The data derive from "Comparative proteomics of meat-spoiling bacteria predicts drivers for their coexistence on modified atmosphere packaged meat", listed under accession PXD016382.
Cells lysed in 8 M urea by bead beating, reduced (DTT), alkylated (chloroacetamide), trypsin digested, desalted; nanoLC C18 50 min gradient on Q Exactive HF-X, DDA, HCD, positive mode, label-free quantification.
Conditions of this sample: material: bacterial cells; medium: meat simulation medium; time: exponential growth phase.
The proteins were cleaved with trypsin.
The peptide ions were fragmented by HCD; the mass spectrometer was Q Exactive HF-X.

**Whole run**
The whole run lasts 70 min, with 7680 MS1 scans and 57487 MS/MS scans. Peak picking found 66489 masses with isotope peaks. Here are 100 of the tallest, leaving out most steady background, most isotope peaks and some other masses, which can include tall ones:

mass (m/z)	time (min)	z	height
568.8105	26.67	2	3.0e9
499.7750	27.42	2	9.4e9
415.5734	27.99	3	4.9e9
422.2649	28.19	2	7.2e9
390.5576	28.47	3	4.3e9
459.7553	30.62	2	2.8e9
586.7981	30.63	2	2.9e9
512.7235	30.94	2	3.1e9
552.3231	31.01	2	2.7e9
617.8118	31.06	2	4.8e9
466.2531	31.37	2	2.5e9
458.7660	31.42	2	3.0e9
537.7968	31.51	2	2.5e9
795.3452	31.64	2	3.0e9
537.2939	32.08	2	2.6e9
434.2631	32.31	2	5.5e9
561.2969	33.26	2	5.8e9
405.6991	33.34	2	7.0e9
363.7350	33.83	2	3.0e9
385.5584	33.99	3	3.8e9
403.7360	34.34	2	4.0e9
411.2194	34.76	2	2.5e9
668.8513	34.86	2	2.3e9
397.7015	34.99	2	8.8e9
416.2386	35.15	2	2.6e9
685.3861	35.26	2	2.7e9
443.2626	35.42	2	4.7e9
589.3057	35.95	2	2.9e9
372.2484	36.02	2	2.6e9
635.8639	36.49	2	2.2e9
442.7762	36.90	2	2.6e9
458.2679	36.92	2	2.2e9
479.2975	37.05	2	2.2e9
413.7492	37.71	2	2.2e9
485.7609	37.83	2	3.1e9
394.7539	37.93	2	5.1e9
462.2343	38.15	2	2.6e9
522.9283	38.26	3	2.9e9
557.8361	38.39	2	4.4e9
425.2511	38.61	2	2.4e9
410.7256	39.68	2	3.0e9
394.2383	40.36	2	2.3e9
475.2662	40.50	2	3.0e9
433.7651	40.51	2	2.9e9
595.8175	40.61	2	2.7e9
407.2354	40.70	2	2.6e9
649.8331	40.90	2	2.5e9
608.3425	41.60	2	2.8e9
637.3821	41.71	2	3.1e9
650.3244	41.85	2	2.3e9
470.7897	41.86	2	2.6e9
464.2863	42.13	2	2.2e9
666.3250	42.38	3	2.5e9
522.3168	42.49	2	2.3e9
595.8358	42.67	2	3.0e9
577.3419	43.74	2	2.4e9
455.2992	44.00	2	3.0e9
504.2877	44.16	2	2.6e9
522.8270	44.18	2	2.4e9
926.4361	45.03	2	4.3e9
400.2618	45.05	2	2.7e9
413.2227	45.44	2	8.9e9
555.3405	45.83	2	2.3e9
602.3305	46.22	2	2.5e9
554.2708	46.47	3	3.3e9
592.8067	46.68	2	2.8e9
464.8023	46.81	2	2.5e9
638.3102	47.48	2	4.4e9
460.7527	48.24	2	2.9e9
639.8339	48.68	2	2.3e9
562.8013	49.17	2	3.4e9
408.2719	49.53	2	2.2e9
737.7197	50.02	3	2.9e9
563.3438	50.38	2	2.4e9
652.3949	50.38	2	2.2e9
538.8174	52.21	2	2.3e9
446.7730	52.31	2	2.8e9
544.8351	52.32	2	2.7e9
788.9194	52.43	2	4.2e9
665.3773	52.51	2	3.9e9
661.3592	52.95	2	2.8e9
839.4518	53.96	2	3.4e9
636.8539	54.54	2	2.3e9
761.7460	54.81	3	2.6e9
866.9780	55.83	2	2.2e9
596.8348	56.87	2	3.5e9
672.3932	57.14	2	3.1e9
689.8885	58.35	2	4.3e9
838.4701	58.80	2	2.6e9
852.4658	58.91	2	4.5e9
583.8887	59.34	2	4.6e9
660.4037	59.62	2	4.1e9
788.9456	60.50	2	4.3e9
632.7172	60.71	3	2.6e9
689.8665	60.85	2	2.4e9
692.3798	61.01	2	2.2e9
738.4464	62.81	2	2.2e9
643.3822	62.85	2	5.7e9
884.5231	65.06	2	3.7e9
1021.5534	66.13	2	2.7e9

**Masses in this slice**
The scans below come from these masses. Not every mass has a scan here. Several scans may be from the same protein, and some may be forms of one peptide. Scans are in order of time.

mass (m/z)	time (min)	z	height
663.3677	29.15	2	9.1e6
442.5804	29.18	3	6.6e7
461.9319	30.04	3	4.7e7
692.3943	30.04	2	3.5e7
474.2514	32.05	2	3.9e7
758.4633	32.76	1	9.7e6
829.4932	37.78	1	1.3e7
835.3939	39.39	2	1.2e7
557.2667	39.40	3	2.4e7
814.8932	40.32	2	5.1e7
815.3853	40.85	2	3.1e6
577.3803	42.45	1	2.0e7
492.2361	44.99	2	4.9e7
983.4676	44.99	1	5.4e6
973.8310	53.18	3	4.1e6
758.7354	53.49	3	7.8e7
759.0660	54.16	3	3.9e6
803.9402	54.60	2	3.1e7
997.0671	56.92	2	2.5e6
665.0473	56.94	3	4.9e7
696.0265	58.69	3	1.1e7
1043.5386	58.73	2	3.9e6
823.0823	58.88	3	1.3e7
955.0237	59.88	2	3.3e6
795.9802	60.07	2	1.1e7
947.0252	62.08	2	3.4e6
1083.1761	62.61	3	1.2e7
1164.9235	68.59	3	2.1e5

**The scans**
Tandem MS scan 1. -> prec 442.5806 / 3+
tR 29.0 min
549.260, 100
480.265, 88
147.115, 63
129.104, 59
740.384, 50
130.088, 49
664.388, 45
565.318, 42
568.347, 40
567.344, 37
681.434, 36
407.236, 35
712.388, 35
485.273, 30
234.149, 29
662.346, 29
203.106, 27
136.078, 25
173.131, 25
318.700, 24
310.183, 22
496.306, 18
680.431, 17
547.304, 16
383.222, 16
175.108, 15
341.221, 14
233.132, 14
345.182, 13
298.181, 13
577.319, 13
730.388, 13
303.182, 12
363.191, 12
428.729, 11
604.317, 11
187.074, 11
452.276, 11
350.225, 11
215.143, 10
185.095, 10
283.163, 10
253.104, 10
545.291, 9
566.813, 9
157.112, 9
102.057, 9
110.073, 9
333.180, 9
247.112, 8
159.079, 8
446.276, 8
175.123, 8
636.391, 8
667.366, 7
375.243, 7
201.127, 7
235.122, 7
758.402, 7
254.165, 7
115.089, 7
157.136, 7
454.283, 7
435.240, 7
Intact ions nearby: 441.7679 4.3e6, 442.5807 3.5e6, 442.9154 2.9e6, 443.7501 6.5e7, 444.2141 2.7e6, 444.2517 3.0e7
Matches:
1. VIHSQVIGEESK, almost certain, 99%
From: Porphobilinogen deaminase (hemC, A0A1D2LKC4)
Identified fragments:
* 102.057 = immonium E
* 110.073 = immonium H
* 129.104 = y1-H2O
* 130.088 = y1-NH3
* 147.115 = y1
* 234.149 = y2
* 283.163 = b5^2
* 341.221 = QVI internal
* 345.182 = y3-H2O
* 350.225 = b3
* 363.191 = y3
* 547.304 = b5-H2O
* 549.260 = y5
* 565.318 = b5
* 636.391 = a6
* 662.346 = y6
* 664.388 = b6

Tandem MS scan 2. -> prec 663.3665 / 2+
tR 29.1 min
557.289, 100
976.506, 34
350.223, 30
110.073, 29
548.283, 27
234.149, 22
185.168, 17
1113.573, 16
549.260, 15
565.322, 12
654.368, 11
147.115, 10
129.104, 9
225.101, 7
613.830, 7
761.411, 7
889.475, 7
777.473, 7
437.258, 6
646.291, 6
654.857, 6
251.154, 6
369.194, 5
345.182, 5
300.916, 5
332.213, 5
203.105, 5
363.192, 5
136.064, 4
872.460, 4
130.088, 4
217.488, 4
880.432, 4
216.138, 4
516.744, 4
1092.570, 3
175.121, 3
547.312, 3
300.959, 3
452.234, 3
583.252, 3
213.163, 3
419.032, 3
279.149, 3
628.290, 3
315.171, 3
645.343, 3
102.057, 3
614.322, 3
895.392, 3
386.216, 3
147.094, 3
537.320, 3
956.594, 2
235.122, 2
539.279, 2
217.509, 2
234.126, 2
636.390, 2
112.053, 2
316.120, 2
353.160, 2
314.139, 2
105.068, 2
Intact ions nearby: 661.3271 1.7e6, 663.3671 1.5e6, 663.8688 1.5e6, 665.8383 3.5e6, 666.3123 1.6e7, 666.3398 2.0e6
The same neutral mass as scan 1, in a different charge state and at about the same time. The peaks in common include scan 1's b3, b5, y1, y2, y3 and y5.
Matches:
1. VIHSQVIGEESK, almost certain, 99%
From: Porphobilinogen deaminase (hemC, A0A1D2LKC4)
Identified fragments:
* 102.057 = immonium E
* 110.073 = immonium H
* 129.104 = y1-H2O
* 130.088 = y1-NH3
* 147.115 = y1
* 185.168 = a2
* 213.163 = b2
* 216.138 = y2-H2O
* 225.101 = HS internal
* 234.149 = y2
* 251.154 = IH internal
* 315.171 = SQV internal
* 316.120 = GEE internal
* 332.213 = b3-H2O
* 345.182 = y3-H2O
* 350.223 = b3
* 353.160 = HSQ internal
* 363.192 = y3
* 437.258 = b4
* 452.234 = HSQV internal
* 537.320 = a5
* 547.312 = b5-H2O
* 548.283 = b5-NH3
* 549.260 = y5
* 557.289 = y10^2
* 565.322 = b5
* 613.830 = y11^2
* 654.368 = precursor-H2O^2
* 654.857 = precursor-NH3^2
* 761.411 = y7
* 777.473 = b7
* 889.475 = y8
* 976.506 = y9
* 1113.573 = y10

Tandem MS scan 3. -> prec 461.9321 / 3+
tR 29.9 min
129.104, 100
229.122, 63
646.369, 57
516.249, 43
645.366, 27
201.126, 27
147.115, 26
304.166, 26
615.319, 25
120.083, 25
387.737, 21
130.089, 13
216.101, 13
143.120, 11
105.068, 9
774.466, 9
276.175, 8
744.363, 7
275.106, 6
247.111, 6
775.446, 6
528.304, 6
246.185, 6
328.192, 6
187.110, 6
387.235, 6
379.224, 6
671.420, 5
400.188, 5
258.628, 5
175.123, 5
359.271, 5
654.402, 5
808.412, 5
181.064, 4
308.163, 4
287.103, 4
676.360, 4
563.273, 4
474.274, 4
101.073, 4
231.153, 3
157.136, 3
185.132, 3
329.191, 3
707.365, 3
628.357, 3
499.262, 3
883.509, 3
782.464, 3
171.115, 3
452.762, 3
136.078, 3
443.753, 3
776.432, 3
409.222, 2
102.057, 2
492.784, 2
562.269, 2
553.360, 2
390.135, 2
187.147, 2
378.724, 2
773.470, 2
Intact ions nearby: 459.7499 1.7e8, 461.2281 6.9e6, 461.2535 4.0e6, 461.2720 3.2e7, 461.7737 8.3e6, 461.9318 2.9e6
Matches:
1. SQLATTQTGHVIK, highly likely, 90%
From: Porphobilinogen deaminase (hemC, A0A1D2LKC4)
Identified fragments:
* 101.073 = immonium Q
* 129.104 = y1-H2O
* 130.089 = y1-NH3
* 147.115 = y1
* 216.101 = b2
* 359.271 = y3
* 492.784 = y9^2
* 528.304 = y10^2
* 553.360 = y5
* 654.402 = y6
* 782.464 = y7
* 883.509 = y8

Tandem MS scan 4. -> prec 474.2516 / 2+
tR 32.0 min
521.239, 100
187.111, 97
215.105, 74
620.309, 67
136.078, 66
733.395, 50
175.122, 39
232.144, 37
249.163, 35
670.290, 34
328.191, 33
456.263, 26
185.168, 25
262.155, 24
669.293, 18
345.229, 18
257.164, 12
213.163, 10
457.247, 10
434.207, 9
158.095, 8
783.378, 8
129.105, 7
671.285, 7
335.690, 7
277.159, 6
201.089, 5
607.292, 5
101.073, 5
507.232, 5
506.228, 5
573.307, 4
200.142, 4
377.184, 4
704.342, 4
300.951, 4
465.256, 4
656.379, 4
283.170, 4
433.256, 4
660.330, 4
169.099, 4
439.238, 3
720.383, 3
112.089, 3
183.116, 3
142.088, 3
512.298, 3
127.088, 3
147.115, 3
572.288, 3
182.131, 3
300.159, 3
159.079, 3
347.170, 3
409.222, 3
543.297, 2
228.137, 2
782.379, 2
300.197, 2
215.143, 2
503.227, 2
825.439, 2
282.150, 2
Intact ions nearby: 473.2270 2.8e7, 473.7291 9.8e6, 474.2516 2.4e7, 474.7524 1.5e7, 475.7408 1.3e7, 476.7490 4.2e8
Matches:
1. DVLVSSDGR, almost certain, 99%
From: Porphobilinogen deaminase (hemC, A0A1D2LKC4)
Identified fragments:
* 112.089 = immonium R-NH3
* 158.095 = y1-NH3
* 175.122 = y1
* 185.168 = VL-CO internal
* 187.111 = a2
* 213.163 = VL internal
* 215.105 = b2
* 232.144 = y2
* 300.197 = a3
* 328.191 = b3
* 347.170 = y3
* 434.207 = y4
* 503.227 = y5-H2O
* 521.239 = y5
* 620.309 = y6
* 733.395 = y7
Probable second peptide in the scan: YLYEDSR (2+), giving y2 262.155, b2 277.159, y3 377.184, y4 506.228, y5 669.293, y6 782.379

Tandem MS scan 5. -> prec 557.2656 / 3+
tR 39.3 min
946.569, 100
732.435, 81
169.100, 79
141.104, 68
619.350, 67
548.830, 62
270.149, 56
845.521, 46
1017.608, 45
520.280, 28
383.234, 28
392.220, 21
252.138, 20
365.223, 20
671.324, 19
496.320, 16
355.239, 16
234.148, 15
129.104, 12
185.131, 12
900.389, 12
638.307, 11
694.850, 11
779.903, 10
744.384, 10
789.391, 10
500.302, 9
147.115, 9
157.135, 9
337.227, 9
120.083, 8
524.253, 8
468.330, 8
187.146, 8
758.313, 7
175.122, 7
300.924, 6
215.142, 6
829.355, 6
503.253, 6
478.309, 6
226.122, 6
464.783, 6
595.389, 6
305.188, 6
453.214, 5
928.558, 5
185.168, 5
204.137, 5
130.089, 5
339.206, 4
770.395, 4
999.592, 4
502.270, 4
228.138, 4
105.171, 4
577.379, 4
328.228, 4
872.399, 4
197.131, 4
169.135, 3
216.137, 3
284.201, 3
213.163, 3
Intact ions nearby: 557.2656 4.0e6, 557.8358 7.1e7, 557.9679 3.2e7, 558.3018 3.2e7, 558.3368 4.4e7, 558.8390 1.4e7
Matches:
1. RQDQDDAAVFAYDR, highly likely, 90%
From: Alpha,alpha-phosphotrehalase (treC, A0A1D2LT62)
Identified fragments:
* 120.083 = immonium F
* 175.122 = y1
* 453.214 = y3
* 524.253 = y4
* 671.324 = y5
* 758.313 = b6
* 770.395 = y6
* 829.355 = b7
* 872.399 = a8
* 900.389 = b8

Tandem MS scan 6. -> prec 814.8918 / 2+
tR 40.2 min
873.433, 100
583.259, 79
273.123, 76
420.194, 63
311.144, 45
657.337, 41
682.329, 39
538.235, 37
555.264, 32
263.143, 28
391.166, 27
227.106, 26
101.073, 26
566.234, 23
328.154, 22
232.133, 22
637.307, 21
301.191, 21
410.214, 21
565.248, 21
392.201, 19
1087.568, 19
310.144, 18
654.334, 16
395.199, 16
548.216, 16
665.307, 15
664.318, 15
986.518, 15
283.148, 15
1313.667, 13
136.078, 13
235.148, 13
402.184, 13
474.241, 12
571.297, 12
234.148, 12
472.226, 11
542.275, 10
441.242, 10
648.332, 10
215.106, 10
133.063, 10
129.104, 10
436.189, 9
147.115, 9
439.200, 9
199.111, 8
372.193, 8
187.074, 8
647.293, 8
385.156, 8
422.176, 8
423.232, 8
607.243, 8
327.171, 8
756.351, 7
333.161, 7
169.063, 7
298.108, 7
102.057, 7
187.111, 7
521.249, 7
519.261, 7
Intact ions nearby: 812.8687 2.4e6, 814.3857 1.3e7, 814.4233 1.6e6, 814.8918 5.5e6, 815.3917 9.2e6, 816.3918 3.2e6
Matches:
1. EGEPETLPNNWQSK, almost certain, 99%
From: Alpha,alpha-phosphotrehalase (treC, A0A1D2LT62)
Identified fragments:
* 101.073 = immonium Q
* 102.057 = a1
* 129.104 = y1-H2O
* 147.115 = y1
* 169.063 = b2-H2O
* 187.074 = b2
* 234.148 = y2
* 298.108 = b3-H2O
* 310.144 = PET-H2O internal
* 328.154 = PET internal
* 402.184 = WQS internal
* 441.242 = PETL internal
* 648.332 = y11-H2O^2
* 657.337 = y11^2
* 756.351 = b7
* 873.433 = y7
* 986.518 = y8
* 1087.568 = y9
* 1313.667 = y11

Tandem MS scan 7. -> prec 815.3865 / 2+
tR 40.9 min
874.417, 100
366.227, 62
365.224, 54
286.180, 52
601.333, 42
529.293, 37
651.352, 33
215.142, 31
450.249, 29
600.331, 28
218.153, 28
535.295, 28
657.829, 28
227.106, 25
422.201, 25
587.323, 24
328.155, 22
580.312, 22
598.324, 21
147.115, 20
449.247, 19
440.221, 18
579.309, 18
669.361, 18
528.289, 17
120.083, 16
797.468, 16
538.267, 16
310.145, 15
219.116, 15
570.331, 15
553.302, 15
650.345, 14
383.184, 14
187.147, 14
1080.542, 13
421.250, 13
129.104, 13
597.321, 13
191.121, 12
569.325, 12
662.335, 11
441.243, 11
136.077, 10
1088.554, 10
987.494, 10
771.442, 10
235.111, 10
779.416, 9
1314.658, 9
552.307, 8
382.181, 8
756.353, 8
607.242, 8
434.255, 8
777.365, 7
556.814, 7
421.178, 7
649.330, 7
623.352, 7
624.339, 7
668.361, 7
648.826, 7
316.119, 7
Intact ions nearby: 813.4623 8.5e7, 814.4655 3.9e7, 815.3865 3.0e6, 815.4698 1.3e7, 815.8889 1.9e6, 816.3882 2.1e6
Compared with scan 6, this peptide measures about 0.99 Da heavier. The peaks in common include scan 6's b7 and y1. Moved by the same mass, divided by the ion's charge: scan 6's y7 to 874.417, y9 to 1088.554, y11 to 1314.658, y11^2 to 657.829.
Matches:
1. EGEPETLPN[+0.9840]NWQSK, highly likely, 95%
From: Alpha,alpha-phosphotrehalase (treC, A0A1D2LT62)
Identified fragments:
* 129.104 = y1-H2O
* 147.115 = y1
* 316.119 = b3
* 648.826 = y11-H2O^2
* 649.330 = y11-H2O^2+i
* 657.829 = y11^2
* 662.335 = y5
* 756.353 = b7
* 777.365 = y6
* 874.417 = y7
* 1088.554 = y9
* 1314.658 = y11

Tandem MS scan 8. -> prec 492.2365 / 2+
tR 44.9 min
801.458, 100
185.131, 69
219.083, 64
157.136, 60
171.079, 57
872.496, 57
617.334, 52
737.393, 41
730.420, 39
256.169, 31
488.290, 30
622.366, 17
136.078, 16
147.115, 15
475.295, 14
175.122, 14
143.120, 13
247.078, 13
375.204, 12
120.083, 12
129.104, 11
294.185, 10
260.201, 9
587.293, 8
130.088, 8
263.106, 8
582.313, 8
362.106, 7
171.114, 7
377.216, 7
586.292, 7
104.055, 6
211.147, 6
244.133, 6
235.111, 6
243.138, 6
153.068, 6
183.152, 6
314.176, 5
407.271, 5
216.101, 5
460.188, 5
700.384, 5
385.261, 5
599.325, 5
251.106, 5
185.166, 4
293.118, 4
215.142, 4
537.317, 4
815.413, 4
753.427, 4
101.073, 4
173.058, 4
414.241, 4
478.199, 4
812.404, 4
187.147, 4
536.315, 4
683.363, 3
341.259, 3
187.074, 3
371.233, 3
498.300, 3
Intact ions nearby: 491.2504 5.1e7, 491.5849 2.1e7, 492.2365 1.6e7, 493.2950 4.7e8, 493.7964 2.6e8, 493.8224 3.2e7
Matches:
1. DMDFSQLK, almost certain, 99%
From: Alpha,alpha-phosphotrehalase (treC, A0A1D2LT62)
Identified fragments:
* 101.073 = immonium Q
* 104.055 = immonium M
* 120.083 = immonium F
* 129.104 = y1-H2O
* 130.088 = y1-NH3
* 147.115 = y1
* 219.083 = a2
* 247.078 = b2
* 260.201 = y2
* 362.106 = b3
* 371.233 = y3-NH3
* 475.295 = y4
* 478.199 = DFSQ internal
* 622.366 = y5
* 737.393 = y6
Probable second peptide in the scan: KDAVGDADYELFK (3+), giving b2 244.133, y2 294.185, y3 407.271, b4 414.241, y4 536.315, b6 586.292

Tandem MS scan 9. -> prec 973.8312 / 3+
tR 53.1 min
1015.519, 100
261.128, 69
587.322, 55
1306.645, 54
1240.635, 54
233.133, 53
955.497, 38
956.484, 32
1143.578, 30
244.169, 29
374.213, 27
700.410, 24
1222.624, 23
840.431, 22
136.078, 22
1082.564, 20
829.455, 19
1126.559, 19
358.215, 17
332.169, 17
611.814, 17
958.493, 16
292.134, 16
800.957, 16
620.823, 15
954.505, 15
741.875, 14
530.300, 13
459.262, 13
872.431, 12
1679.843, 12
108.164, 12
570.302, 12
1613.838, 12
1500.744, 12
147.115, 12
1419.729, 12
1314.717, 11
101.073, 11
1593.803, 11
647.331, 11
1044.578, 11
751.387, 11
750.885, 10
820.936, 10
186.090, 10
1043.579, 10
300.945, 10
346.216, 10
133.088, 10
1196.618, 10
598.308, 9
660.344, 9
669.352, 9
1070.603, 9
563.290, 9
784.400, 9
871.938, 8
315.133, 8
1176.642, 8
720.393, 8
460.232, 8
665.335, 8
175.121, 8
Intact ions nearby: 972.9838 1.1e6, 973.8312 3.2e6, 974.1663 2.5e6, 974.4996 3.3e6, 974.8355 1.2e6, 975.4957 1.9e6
Matches:
1. M[+15.9949]LALAMHGLQGTPYIYQGEEIGATNPK, almost certain, 99%
From: Alpha,alpha-phosphotrehalase (treC, A0A1D2LT62)
Identified fragments:
* 101.073 = immonium Q
* 136.078 = immonium Y
* 147.115 = y1
* 186.090 = QG internal
* 233.133 = a2
* 244.169 = y2
* 261.128 = b2
* 292.134 = YQ internal
* 315.133 = QGE internal
* 332.169 = b3
* 358.215 = y3
* 374.213 = PYI internal
* 459.262 = y4
* 530.300 = y5
* 563.290 = y11-H2O^2
* 570.302 = b11^2
* 587.322 = y6
* 611.814 = b12-H2O^2
* 620.823 = b12^2
* 647.331 = b6
* 660.344 = b13-H2O^2
* 665.335 = PYIYQ internal
* 669.352 = b13^2
* 700.410 = y7
* 720.393 = b7-CH4SO
* 741.875 = b14-H2O^2
* 750.885 = b14^2
* 751.387 = b14^2+i
* 784.400 = b7
* 829.455 = y8
* 840.431 = y15^2
* 954.505 = b9
* 958.493 = y9
* 1015.519 = y10
* 1082.564 = b10
* 1126.559 = y11-NH3
* 1143.578 = y11
* 1176.642 = b12-CH4SO
* 1222.624 = b12-H2O
* 1240.635 = b12
* 1306.645 = y12
* 1419.729 = y13
* 1500.744 = b14
* 1613.838 = b15
* 1679.843 = y15

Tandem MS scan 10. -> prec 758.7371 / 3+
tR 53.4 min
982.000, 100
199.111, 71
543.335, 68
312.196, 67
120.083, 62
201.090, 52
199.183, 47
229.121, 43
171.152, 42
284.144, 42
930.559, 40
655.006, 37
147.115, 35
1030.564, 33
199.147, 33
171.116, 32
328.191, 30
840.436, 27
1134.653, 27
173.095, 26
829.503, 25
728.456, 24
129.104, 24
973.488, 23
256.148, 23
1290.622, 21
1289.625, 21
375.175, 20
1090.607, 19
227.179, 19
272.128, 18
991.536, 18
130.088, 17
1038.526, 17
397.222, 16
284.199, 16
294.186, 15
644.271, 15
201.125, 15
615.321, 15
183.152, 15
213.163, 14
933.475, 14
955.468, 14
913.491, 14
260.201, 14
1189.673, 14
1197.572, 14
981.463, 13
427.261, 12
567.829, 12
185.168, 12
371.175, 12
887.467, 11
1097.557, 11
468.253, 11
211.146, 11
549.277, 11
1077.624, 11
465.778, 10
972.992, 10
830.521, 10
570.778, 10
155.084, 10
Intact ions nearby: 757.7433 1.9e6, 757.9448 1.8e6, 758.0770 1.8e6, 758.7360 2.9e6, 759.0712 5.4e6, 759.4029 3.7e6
Matches:
1. TPIPWSSADNAGFTTGKPWLK, almost certain, 99%
From: Alpha,alpha-phosphotrehalase (treC, A0A1D2LT62)
Identified fragments:
* 120.083 = immonium F
* 129.104 = y1-H2O
* 130.088 = y1-NH3
* 147.115 = y1
* 171.116 = a2
* 183.152 = PI-CO internal
* 199.111 = b2
* 211.146 = PI internal
* 256.148 = PW-CO internal
* 260.201 = y2
* 284.144 = PW internal
* 284.199 = a3
* 294.186 = b3-H2O
* 312.196 = b3
* 371.175 = PWS internal
* 465.778 = y8^2
* 543.335 = y4
* 567.829 = y10^2
* 655.006 = y18^3
* 728.456 = y6
* 829.503 = y7
* 840.436 = b8
* 930.559 = y8
* 933.475 = y17^2
* 955.468 = b9
* 972.992 = y18-H2O^2
* 973.488 = y18-NH3^2
* 982.000 = y18^2
* 1077.624 = y9
* 1134.653 = y10
* 1197.572 = b12

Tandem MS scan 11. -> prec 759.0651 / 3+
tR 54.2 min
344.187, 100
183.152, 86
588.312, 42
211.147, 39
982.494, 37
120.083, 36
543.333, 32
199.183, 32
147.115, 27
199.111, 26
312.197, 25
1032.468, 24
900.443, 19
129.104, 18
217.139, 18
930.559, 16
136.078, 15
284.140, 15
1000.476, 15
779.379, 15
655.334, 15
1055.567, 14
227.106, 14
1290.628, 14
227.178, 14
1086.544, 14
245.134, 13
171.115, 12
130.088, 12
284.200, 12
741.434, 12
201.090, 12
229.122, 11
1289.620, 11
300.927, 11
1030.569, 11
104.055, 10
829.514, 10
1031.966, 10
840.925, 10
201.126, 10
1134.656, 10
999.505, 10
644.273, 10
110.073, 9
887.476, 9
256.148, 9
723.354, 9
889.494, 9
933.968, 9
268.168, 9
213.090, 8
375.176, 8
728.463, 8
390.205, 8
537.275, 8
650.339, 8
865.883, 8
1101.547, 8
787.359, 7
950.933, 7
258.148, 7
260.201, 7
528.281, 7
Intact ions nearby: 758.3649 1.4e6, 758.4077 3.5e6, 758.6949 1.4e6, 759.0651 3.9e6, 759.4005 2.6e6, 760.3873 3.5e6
Relative to scan 10, this peptide measures about 0.98 Da heavier. The peaks in common include that scan's b2, b3, y1, y2, y4, y6, y8 and y10. Shifted by that mass, divided by the ion's charge: scan 10's y17^2 to 933.968, y18^2 to 982.494, y18^3 to 655.334.
Matches:
1. TPIPWSSADN[+0.9840]AGFTTGKPWLK, highly likely, 85%
From: Alpha,alpha-phosphotrehalase (treC, A0A1D2LT62)
Identified fragments:
* 120.083 = immonium F
* 129.104 = y1-H2O
* 130.088 = y1-NH3
* 147.115 = y1
* 171.115 = a2
* 199.111 = b2
* 260.201 = y2
* 284.200 = a3
* 312.197 = b3
* 543.333 = y4
* 644.273 = PWSSAD internal
* 655.334 = y18^3
* 728.463 = y6
* 840.925 = y16^2
* 930.559 = y8
* 933.968 = y17^2
* 982.494 = y18^2
* 1134.656 = y10

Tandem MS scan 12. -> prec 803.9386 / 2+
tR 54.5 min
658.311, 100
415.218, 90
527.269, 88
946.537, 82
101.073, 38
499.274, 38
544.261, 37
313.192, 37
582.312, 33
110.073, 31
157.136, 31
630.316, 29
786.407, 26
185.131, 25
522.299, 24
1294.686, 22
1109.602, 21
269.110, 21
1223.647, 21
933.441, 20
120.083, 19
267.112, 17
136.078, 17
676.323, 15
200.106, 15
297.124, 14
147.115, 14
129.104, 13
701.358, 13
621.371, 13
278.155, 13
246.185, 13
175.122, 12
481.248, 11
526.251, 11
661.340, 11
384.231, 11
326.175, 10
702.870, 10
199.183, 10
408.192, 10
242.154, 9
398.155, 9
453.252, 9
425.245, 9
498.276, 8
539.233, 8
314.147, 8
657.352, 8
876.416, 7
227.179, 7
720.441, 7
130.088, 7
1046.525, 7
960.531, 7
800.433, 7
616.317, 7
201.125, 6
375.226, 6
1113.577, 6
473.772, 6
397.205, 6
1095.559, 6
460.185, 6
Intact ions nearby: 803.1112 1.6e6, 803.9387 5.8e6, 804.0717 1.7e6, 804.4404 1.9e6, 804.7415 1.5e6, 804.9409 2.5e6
Matches:
1. ALQANYPEVVFEVK, almost certain, 99%
From: Porphobilinogen deaminase (hemC, A0A1D2LKC4)
Identified fragments:
* 101.073 = immonium Q
* 120.083 = immonium F
* 129.104 = y1-H2O
* 130.088 = y1-NH3
* 136.078 = immonium Y
* 147.115 = y1
* 157.136 = a2
* 185.131 = b2
* 246.185 = y2
* 313.192 = b3
* 326.175 = PEV internal
* 375.226 = y3
* 384.231 = b4
* 425.245 = y7^2
* 473.772 = y8^2
* 481.248 = b5-NH3
* 498.276 = b5
* 522.299 = y4
* 621.371 = y5
* 661.340 = b6
* 701.358 = PEVVFE internal
* 702.870 = y12-H2O^2
* 720.441 = y6
* 946.537 = y8
* 1109.602 = y9
* 1223.647 = y10
* 1294.686 = y11

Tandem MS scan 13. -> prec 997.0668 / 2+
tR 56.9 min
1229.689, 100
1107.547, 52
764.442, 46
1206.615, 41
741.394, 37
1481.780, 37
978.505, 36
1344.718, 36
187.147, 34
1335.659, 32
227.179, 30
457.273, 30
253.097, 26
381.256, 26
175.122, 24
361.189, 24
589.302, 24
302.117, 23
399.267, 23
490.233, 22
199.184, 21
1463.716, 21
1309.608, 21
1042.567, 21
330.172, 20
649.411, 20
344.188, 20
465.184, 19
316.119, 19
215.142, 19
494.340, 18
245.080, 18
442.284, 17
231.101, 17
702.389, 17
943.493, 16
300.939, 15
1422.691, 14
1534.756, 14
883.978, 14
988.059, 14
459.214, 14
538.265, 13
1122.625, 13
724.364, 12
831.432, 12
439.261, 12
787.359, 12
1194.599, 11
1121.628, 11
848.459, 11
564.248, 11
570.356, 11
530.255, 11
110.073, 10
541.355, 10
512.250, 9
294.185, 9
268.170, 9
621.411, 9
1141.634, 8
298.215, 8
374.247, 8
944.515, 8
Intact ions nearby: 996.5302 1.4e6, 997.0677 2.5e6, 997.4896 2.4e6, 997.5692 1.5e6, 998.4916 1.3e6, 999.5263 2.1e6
Matches:
1. LLATIHDPETALTVLTER, highly likely, 90%
From: Porphobilinogen deaminase (hemC, A0A1D2LKC4)
Identified fragments:
* 110.073 = immonium H
* 175.122 = y1
* 199.184 = a2
* 227.179 = b2
* 298.215 = b3
* 344.188 = LTE internal
* 381.256 = b4-H2O
* 399.267 = b4
* 494.340 = b5-H2O
* 649.411 = b6
* 741.394 = y13^2
* 764.442 = b7
* 848.459 = y15^2
* 883.978 = y16^2
* 988.059 = precursor-H2O^2
* 1229.689 = y11
* 1344.718 = y12
* 1481.780 = y13
Probable second peptide in the scan: TLDEAQEVEFEIVEGER (2+), giving b2 215.142, b3 330.172, y3 361.189, b4 459.214, y4 490.233, b5 530.255, y5 589.302, y6 702.389, b7 787.359, y7 831.432, y8 978.505, y9 1107.547, y10 1206.615, y11 1335.659, y12 1463.716, y13 1534.756

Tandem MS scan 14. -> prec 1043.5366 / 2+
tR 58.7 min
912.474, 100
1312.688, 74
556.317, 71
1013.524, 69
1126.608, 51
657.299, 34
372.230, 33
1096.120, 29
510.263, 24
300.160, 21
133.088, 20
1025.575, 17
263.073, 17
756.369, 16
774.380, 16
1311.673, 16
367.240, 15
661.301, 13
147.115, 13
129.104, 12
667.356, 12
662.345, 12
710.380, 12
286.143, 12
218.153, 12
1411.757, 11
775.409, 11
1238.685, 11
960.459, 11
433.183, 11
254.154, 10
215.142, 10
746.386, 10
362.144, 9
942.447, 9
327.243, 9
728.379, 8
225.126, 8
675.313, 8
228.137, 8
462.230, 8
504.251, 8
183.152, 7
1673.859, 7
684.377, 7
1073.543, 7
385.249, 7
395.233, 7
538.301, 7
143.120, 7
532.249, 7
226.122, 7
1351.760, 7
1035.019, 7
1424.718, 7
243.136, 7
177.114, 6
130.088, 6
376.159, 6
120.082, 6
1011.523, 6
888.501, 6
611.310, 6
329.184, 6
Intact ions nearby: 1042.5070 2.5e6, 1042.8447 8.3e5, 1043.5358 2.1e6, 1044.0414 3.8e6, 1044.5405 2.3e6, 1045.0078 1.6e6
Matches:
1. ELGIDM[+15.9949]VWLTPMQPSPQK, almost certain, 99%
From: Alpha,alpha-phosphotrehalase (treC, A0A1D2LT62)
Identified fragments:
* 129.104 = y1-H2O
* 130.088 = y1-NH3
* 147.115 = y1
* 215.142 = a2
* 225.126 = b2-H2O
* 226.122 = QP internal
* 243.136 = b2
* 263.073 = DM[+15.9949] internal
* 286.143 = GID internal
* 300.160 = b3
* 362.144 = DM[+15.9949]V internal
* 372.230 = y3
* 376.159 = IDM[+15.9949] internal
* 395.233 = b4-H2O
* 433.183 = GIDM[+15.9949] internal
* 510.263 = b5-H2O
* 538.301 = y5-H2O
* 556.317 = y5
* 611.310 = b6-CH4SO
* 657.299 = b6-H2O
* 667.356 = y6-NH3
* 675.313 = b6
* 684.377 = y6
* 710.380 = b7-CH4SO
* 746.386 = a7
* 756.369 = b7-H2O
* 774.380 = b7
* 912.474 = y8
* 942.447 = b8-H2O
* 960.459 = b8
* 1013.524 = y9
* 1035.019 = precursor-NH3^2
* 1073.543 = b9
* 1126.608 = y10
* 1312.688 = y11
* 1411.757 = y12

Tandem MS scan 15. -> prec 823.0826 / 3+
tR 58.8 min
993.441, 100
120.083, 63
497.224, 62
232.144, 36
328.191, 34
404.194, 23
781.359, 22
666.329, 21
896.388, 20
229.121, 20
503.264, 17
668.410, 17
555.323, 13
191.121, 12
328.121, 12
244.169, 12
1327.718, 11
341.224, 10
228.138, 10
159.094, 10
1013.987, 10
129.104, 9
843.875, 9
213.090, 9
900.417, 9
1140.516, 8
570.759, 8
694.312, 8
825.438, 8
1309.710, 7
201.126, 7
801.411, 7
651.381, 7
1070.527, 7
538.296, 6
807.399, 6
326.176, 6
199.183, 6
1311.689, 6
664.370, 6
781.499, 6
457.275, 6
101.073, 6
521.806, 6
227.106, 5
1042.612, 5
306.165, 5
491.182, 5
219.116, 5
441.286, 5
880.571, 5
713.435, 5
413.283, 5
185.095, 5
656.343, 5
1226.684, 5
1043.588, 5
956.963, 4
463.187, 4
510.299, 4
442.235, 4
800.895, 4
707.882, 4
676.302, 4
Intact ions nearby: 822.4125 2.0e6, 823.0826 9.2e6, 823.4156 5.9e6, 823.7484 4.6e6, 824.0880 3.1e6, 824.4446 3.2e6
Matches:
1. LDVINLISKDDTFPDDYVGDGR, almost certain, 99%
From: Alpha,alpha-phosphotrehalase (treC, A0A1D2LT62)
Identified fragments:
* 120.083 = immonium F
* 185.095 = PD-CO internal
* 201.126 = a2
* 213.090 = PD internal
* 228.138 = IN internal
* 229.121 = b2
* 232.144 = y2
* 328.121 = PDD internal
* 328.191 = b3
* 341.224 = INL internal
* 404.194 = y4
* 442.235 = DVIN internal
* 491.182 = PDDY internal
* 497.224 = y9^2
* 503.264 = y5
* 538.296 = b5-NH3
* 555.323 = b5
* 570.759 = y10^2
* 651.381 = b6-NH3
* 664.370 = b12^2
* 666.329 = y6
* 668.410 = b6
* 781.359 = y7
* 781.499 = b7
* 843.875 = y15^2
* 896.388 = y8
* 900.417 = y16^2
* 956.963 = y17^2
* 993.441 = y9
* 1013.987 = y18^2
* 1070.527 = y19^2
* 1140.516 = y10
* 1226.684 = b11
* 1309.710 = b12-H2O
* 1327.718 = b12

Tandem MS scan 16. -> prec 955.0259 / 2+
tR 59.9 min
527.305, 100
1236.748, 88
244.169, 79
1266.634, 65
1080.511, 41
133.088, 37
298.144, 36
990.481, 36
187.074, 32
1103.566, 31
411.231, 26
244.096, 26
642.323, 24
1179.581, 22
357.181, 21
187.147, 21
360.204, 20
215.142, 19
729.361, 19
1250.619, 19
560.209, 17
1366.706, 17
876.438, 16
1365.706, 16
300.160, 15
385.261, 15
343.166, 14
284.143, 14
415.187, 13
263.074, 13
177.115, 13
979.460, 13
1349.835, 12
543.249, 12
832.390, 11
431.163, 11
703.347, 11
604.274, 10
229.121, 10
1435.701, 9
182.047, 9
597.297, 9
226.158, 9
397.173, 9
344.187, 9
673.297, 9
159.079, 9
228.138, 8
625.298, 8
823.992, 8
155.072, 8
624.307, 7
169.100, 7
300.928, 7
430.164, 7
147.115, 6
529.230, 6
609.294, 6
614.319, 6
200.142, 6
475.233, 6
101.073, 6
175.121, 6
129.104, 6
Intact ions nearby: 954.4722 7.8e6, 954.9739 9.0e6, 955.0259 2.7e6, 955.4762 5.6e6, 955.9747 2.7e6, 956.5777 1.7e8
Matches:
1. DM[+15.9949]PAELPGELTIGAIPIR, highly likely, 90%
From: Porphobilinogen deaminase (hemC, A0A1D2LKC4)
Identified fragments:
* 175.121 = y1
* 263.074 = b2
* 385.261 = y3
* 431.163 = b4
* 560.209 = b5
* 609.294 = b6-CH4SO
* 673.297 = b6
* 823.992 = y16^2
* 1236.748 = y12
* 1349.835 = y13
Probable second peptide in the scan: TLEEGQAVTFEVEDGQR (2+), giving b2 215.142, b3 344.187, y3 360.204, y4 475.233, y5 604.274, y6 703.347, y7 832.390, y8 979.460, y9 1080.511, y10 1179.581, y11 1250.619, y13 1435.701

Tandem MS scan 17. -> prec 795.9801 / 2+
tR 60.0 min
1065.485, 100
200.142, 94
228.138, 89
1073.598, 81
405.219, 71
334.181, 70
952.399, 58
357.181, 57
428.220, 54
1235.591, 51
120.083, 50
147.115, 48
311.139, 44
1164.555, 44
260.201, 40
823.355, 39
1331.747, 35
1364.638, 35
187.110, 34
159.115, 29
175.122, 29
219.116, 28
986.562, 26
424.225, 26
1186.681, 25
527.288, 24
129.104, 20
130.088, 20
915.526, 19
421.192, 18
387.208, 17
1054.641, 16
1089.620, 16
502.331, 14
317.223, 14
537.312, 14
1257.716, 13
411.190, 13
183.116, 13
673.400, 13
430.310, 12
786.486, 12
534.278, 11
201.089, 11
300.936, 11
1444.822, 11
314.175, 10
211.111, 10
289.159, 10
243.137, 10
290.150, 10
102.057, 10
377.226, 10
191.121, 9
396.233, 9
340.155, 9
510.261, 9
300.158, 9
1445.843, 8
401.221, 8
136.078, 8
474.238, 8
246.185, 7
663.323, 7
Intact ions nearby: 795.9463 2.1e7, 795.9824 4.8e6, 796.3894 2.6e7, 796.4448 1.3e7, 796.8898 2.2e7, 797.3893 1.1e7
Matches:
1. [-17.0265]-QAQLLALRPDLEIK, highly likely, 90%
From: Porphobilinogen deaminase (hemC, A0A1D2LKC4)
Identified fragments:
* 102.057 = immonium E
* 129.104 = y1-H2O
* 130.088 = y1-NH3
* 147.115 = y1
* 260.201 = y2
* 311.139 = b3
* 424.225 = b4
* 502.331 = y4
* 537.312 = b5
* 1054.641 = y9
* 1089.620 = b10
* 1331.747 = b12
Probable second peptide in the scan: SVFAISAEINELAVK (2+), giving b2 187.110, y2 246.185, y3 317.223, b3 334.181, b4 405.219, y4 430.310, y6 673.400, y7 786.486, y8 915.526, y9 986.562, y10 1073.598, y11 1186.681, y12 1257.716

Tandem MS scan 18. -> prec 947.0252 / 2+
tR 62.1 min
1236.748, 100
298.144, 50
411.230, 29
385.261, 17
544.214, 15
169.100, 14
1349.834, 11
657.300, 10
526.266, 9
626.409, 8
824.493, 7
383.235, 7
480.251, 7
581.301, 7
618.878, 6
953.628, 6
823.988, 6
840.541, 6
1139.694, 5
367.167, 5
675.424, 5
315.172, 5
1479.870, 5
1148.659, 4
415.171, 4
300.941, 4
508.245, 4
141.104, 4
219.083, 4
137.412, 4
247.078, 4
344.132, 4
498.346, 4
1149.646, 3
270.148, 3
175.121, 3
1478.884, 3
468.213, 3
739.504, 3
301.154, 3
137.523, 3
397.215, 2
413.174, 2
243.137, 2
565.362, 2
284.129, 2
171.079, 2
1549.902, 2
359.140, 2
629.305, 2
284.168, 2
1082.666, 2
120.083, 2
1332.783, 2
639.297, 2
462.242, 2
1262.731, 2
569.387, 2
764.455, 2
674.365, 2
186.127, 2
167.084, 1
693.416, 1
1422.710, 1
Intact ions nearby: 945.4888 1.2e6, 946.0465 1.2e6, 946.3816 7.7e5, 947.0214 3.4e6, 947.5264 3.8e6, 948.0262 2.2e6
Compared with scan 16, this peptide measures about 16.00 Da lighter. The peaks in common include that scan's y1, y3, y12, y13 and y16^2. Shifted by that mass: that scan's b2 to 247.078, b4 to 415.171, b5 to 544.214, b6 to 657.300.
Matches:
1. DMPAELPGELTIGAIPIR, almost certain, 99%
From: Porphobilinogen deaminase (hemC, A0A1D2LKC4)
Identified fragments:
* 141.104 = PA-CO internal
* 169.100 = PA internal
* 175.121 = y1
* 219.083 = a2
* 243.137 = EL internal
* 247.078 = b2
* 284.129 = PGE internal
* 298.144 = PAE internal
* 344.132 = b3
* 385.261 = y3
* 397.215 = ELPG internal
* 411.230 = PAEL internal
* 415.171 = b4
* 498.346 = y4
* 544.214 = b5
* 569.387 = y5
* 618.878 = y12^2
* 626.409 = y6
* 629.305 = a6
* 657.300 = b6
* 675.424 = y13^2
* 823.988 = y16^2
* 824.493 = y16^2+i
* 840.541 = y8
* 953.628 = y9
* 1082.666 = y10
* 1139.694 = y11
* 1236.748 = y12
* 1349.834 = y13
* 1478.884 = y14

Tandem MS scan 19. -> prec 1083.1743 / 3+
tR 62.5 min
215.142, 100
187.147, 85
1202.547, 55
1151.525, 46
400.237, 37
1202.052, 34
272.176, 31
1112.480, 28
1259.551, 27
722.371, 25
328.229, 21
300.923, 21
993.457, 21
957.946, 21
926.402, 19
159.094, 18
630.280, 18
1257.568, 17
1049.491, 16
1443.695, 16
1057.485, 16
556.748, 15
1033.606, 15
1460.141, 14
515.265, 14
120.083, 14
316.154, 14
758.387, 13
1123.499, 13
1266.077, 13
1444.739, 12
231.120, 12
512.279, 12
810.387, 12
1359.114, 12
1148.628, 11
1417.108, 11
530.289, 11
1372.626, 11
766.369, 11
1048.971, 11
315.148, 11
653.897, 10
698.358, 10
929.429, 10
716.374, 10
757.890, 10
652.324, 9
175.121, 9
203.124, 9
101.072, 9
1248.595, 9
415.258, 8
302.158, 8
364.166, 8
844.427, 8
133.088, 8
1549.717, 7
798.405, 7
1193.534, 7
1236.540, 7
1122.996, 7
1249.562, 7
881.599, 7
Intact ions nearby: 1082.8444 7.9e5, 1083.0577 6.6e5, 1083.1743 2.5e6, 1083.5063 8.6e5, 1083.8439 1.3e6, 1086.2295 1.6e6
Matches:
1. TLLSDWQTGMQAGGGWNALFWC[+57.0215]NHDQPR as its M+1 isotope, almost certain, 99%
From: Alpha,alpha-phosphotrehalase (treC, A0A1D2LT62)
Identified fragments:
* 101.072 = immonium Q
* 120.083 = immonium F
* 159.094 = immonium W
* 175.121 = y1
* 187.147 = a2
* 215.142 = b2
* 272.176 = y2
* 315.148 = WQ internal
* 316.154 = LSD internal
* 328.229 = b3
* 400.237 = y3
* 415.258 = b4
* 512.279 = b5-H2O
* 515.265 = y4
* 530.289 = b5
* 556.748 = y8^2
* 630.280 = y9^2
* 652.324 = y5
* 698.358 = b6-H2O
* 716.374 = b6
* 766.369 = y6
* 844.427 = b7
* 926.402 = y7
* 929.429 = y15^2
* 957.946 = y16^2
* 993.457 = y17^2
* 1048.971 = y18-NH3^2
* 1057.485 = y18^2
* 1112.480 = y8
* 1122.996 = y19^2
* 1123.499 = y19^2+i
* 1151.525 = y20^2
* 1193.534 = y21-NH3^2
* 1202.052 = y21^2
* 1202.547 = y21^2+i
* 1257.568 = y22-NH3^2
* 1259.551 = y9
* 1266.077 = y22^2
* 1359.114 = y23^2
* 1372.626 = y10
* 1443.695 = y11
* 1460.141 = y25^2

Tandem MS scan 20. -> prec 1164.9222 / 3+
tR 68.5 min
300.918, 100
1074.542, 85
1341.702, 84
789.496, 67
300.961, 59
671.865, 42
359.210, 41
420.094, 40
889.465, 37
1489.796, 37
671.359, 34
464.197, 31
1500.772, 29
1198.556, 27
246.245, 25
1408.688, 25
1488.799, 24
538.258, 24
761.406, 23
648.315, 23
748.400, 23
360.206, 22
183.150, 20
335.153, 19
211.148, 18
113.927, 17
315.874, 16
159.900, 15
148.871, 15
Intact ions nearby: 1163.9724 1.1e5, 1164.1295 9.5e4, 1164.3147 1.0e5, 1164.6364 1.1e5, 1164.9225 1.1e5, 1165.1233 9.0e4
Matches:
1. LGLFNETEMYPLPIEEC[+57.0215]LPAVGQGALAIEC[+57.0215]R as its M+2 isotope, highly likely, 90%
From: Porphobilinogen deaminase (hemC, A0A1D2LKC4)
Identified fragments:
* 335.153 = y2
* 464.197 = y3
* 648.315 = y5
* 671.359 = y13^2
* 671.865 = y13^2+i
* 761.406 = y6
* 889.465 = y8
* 1074.542 = y10
* 1198.556 = b10
* 1341.702 = y13
* 1408.688 = b12

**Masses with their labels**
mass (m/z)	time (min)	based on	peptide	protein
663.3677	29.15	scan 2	VIHSQVIGEESK	hemC
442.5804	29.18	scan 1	VIHSQVIGEESK	hemC
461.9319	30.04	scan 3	SQLATTQTGHVIK	hemC
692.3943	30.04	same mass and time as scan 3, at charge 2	SQLATTQTGHVIK	hemC
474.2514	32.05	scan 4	DVLVSSDGR	hemC
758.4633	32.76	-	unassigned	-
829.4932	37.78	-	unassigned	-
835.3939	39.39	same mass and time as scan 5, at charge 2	RQDQDDAAVFAYDR	treC
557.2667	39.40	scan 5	RQDQDDAAVFAYDR	treC
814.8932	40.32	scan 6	EGEPETLPNNWQSK	treC
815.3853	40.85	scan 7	EGEPETLPN[+0.9840]NWQSK	treC
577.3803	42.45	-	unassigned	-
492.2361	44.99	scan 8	DMDFSQLK	treC
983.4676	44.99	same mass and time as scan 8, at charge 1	DMDFSQLK	treC
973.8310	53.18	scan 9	M[+15.9949]LALAMHGLQGTPYIYQGEEIGATNPK	treC
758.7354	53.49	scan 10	TPIPWSSADNAGFTTGKPWLK	treC
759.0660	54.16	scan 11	TPIPWSSADN[+0.9840]AGFTTGKPWLK	treC
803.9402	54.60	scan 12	ALQANYPEVVFEVK	hemC
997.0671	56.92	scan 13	LLATIHDPETALTVLTER	hemC
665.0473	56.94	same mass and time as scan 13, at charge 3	LLATIHDPETALTVLTER	hemC
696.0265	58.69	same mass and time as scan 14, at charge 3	ELGIDM[+15.9949]VWLTPMQPSPQK	treC
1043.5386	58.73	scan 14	ELGIDM[+15.9949]VWLTPMQPSPQK	treC
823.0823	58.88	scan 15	LDVINLISKDDTFPDDYVGDGR	treC
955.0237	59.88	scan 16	DM[+15.9949]PAELPGELTIGAIPIR	hemC
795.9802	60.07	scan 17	[-17.0265]-QAQLLALRPDLEIK	hemC
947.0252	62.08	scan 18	DMPAELPGELTIGAIPIR	hemC
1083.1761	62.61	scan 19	TLLSDWQTGMQAGGGWNALFWC[+57.0215]NHDQPR as its M+1 isotope	treC
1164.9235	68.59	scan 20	LGLFNETEMYPLPIEEC[+57.0215]LPAVGQGALAIEC[+57.0215]R as its M+2 isotope	hemC

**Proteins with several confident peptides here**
- Scans 1, 2, 3, 4, 12, 13, 16, 17, 18 and 20: 8 peptides of Porphobilinogen deaminase (hemC, A0A1D2LKC4). These scans cover residues 12-38, 83-100, 105-113, 132-145, 176-206, 215-232 and 271-282 of its 308 residues.
- Scans 5, 6, 7, 8, 9, 10, 11, 14, 15 and 19: 8 peptides of Alpha,alpha-phosphotrehalase (treC, A0A1D2LT62). These scans cover residues 42-59, 130-143, 198-219, 293-328, 347-373, 416-436 and 480-493 of its 556 residues.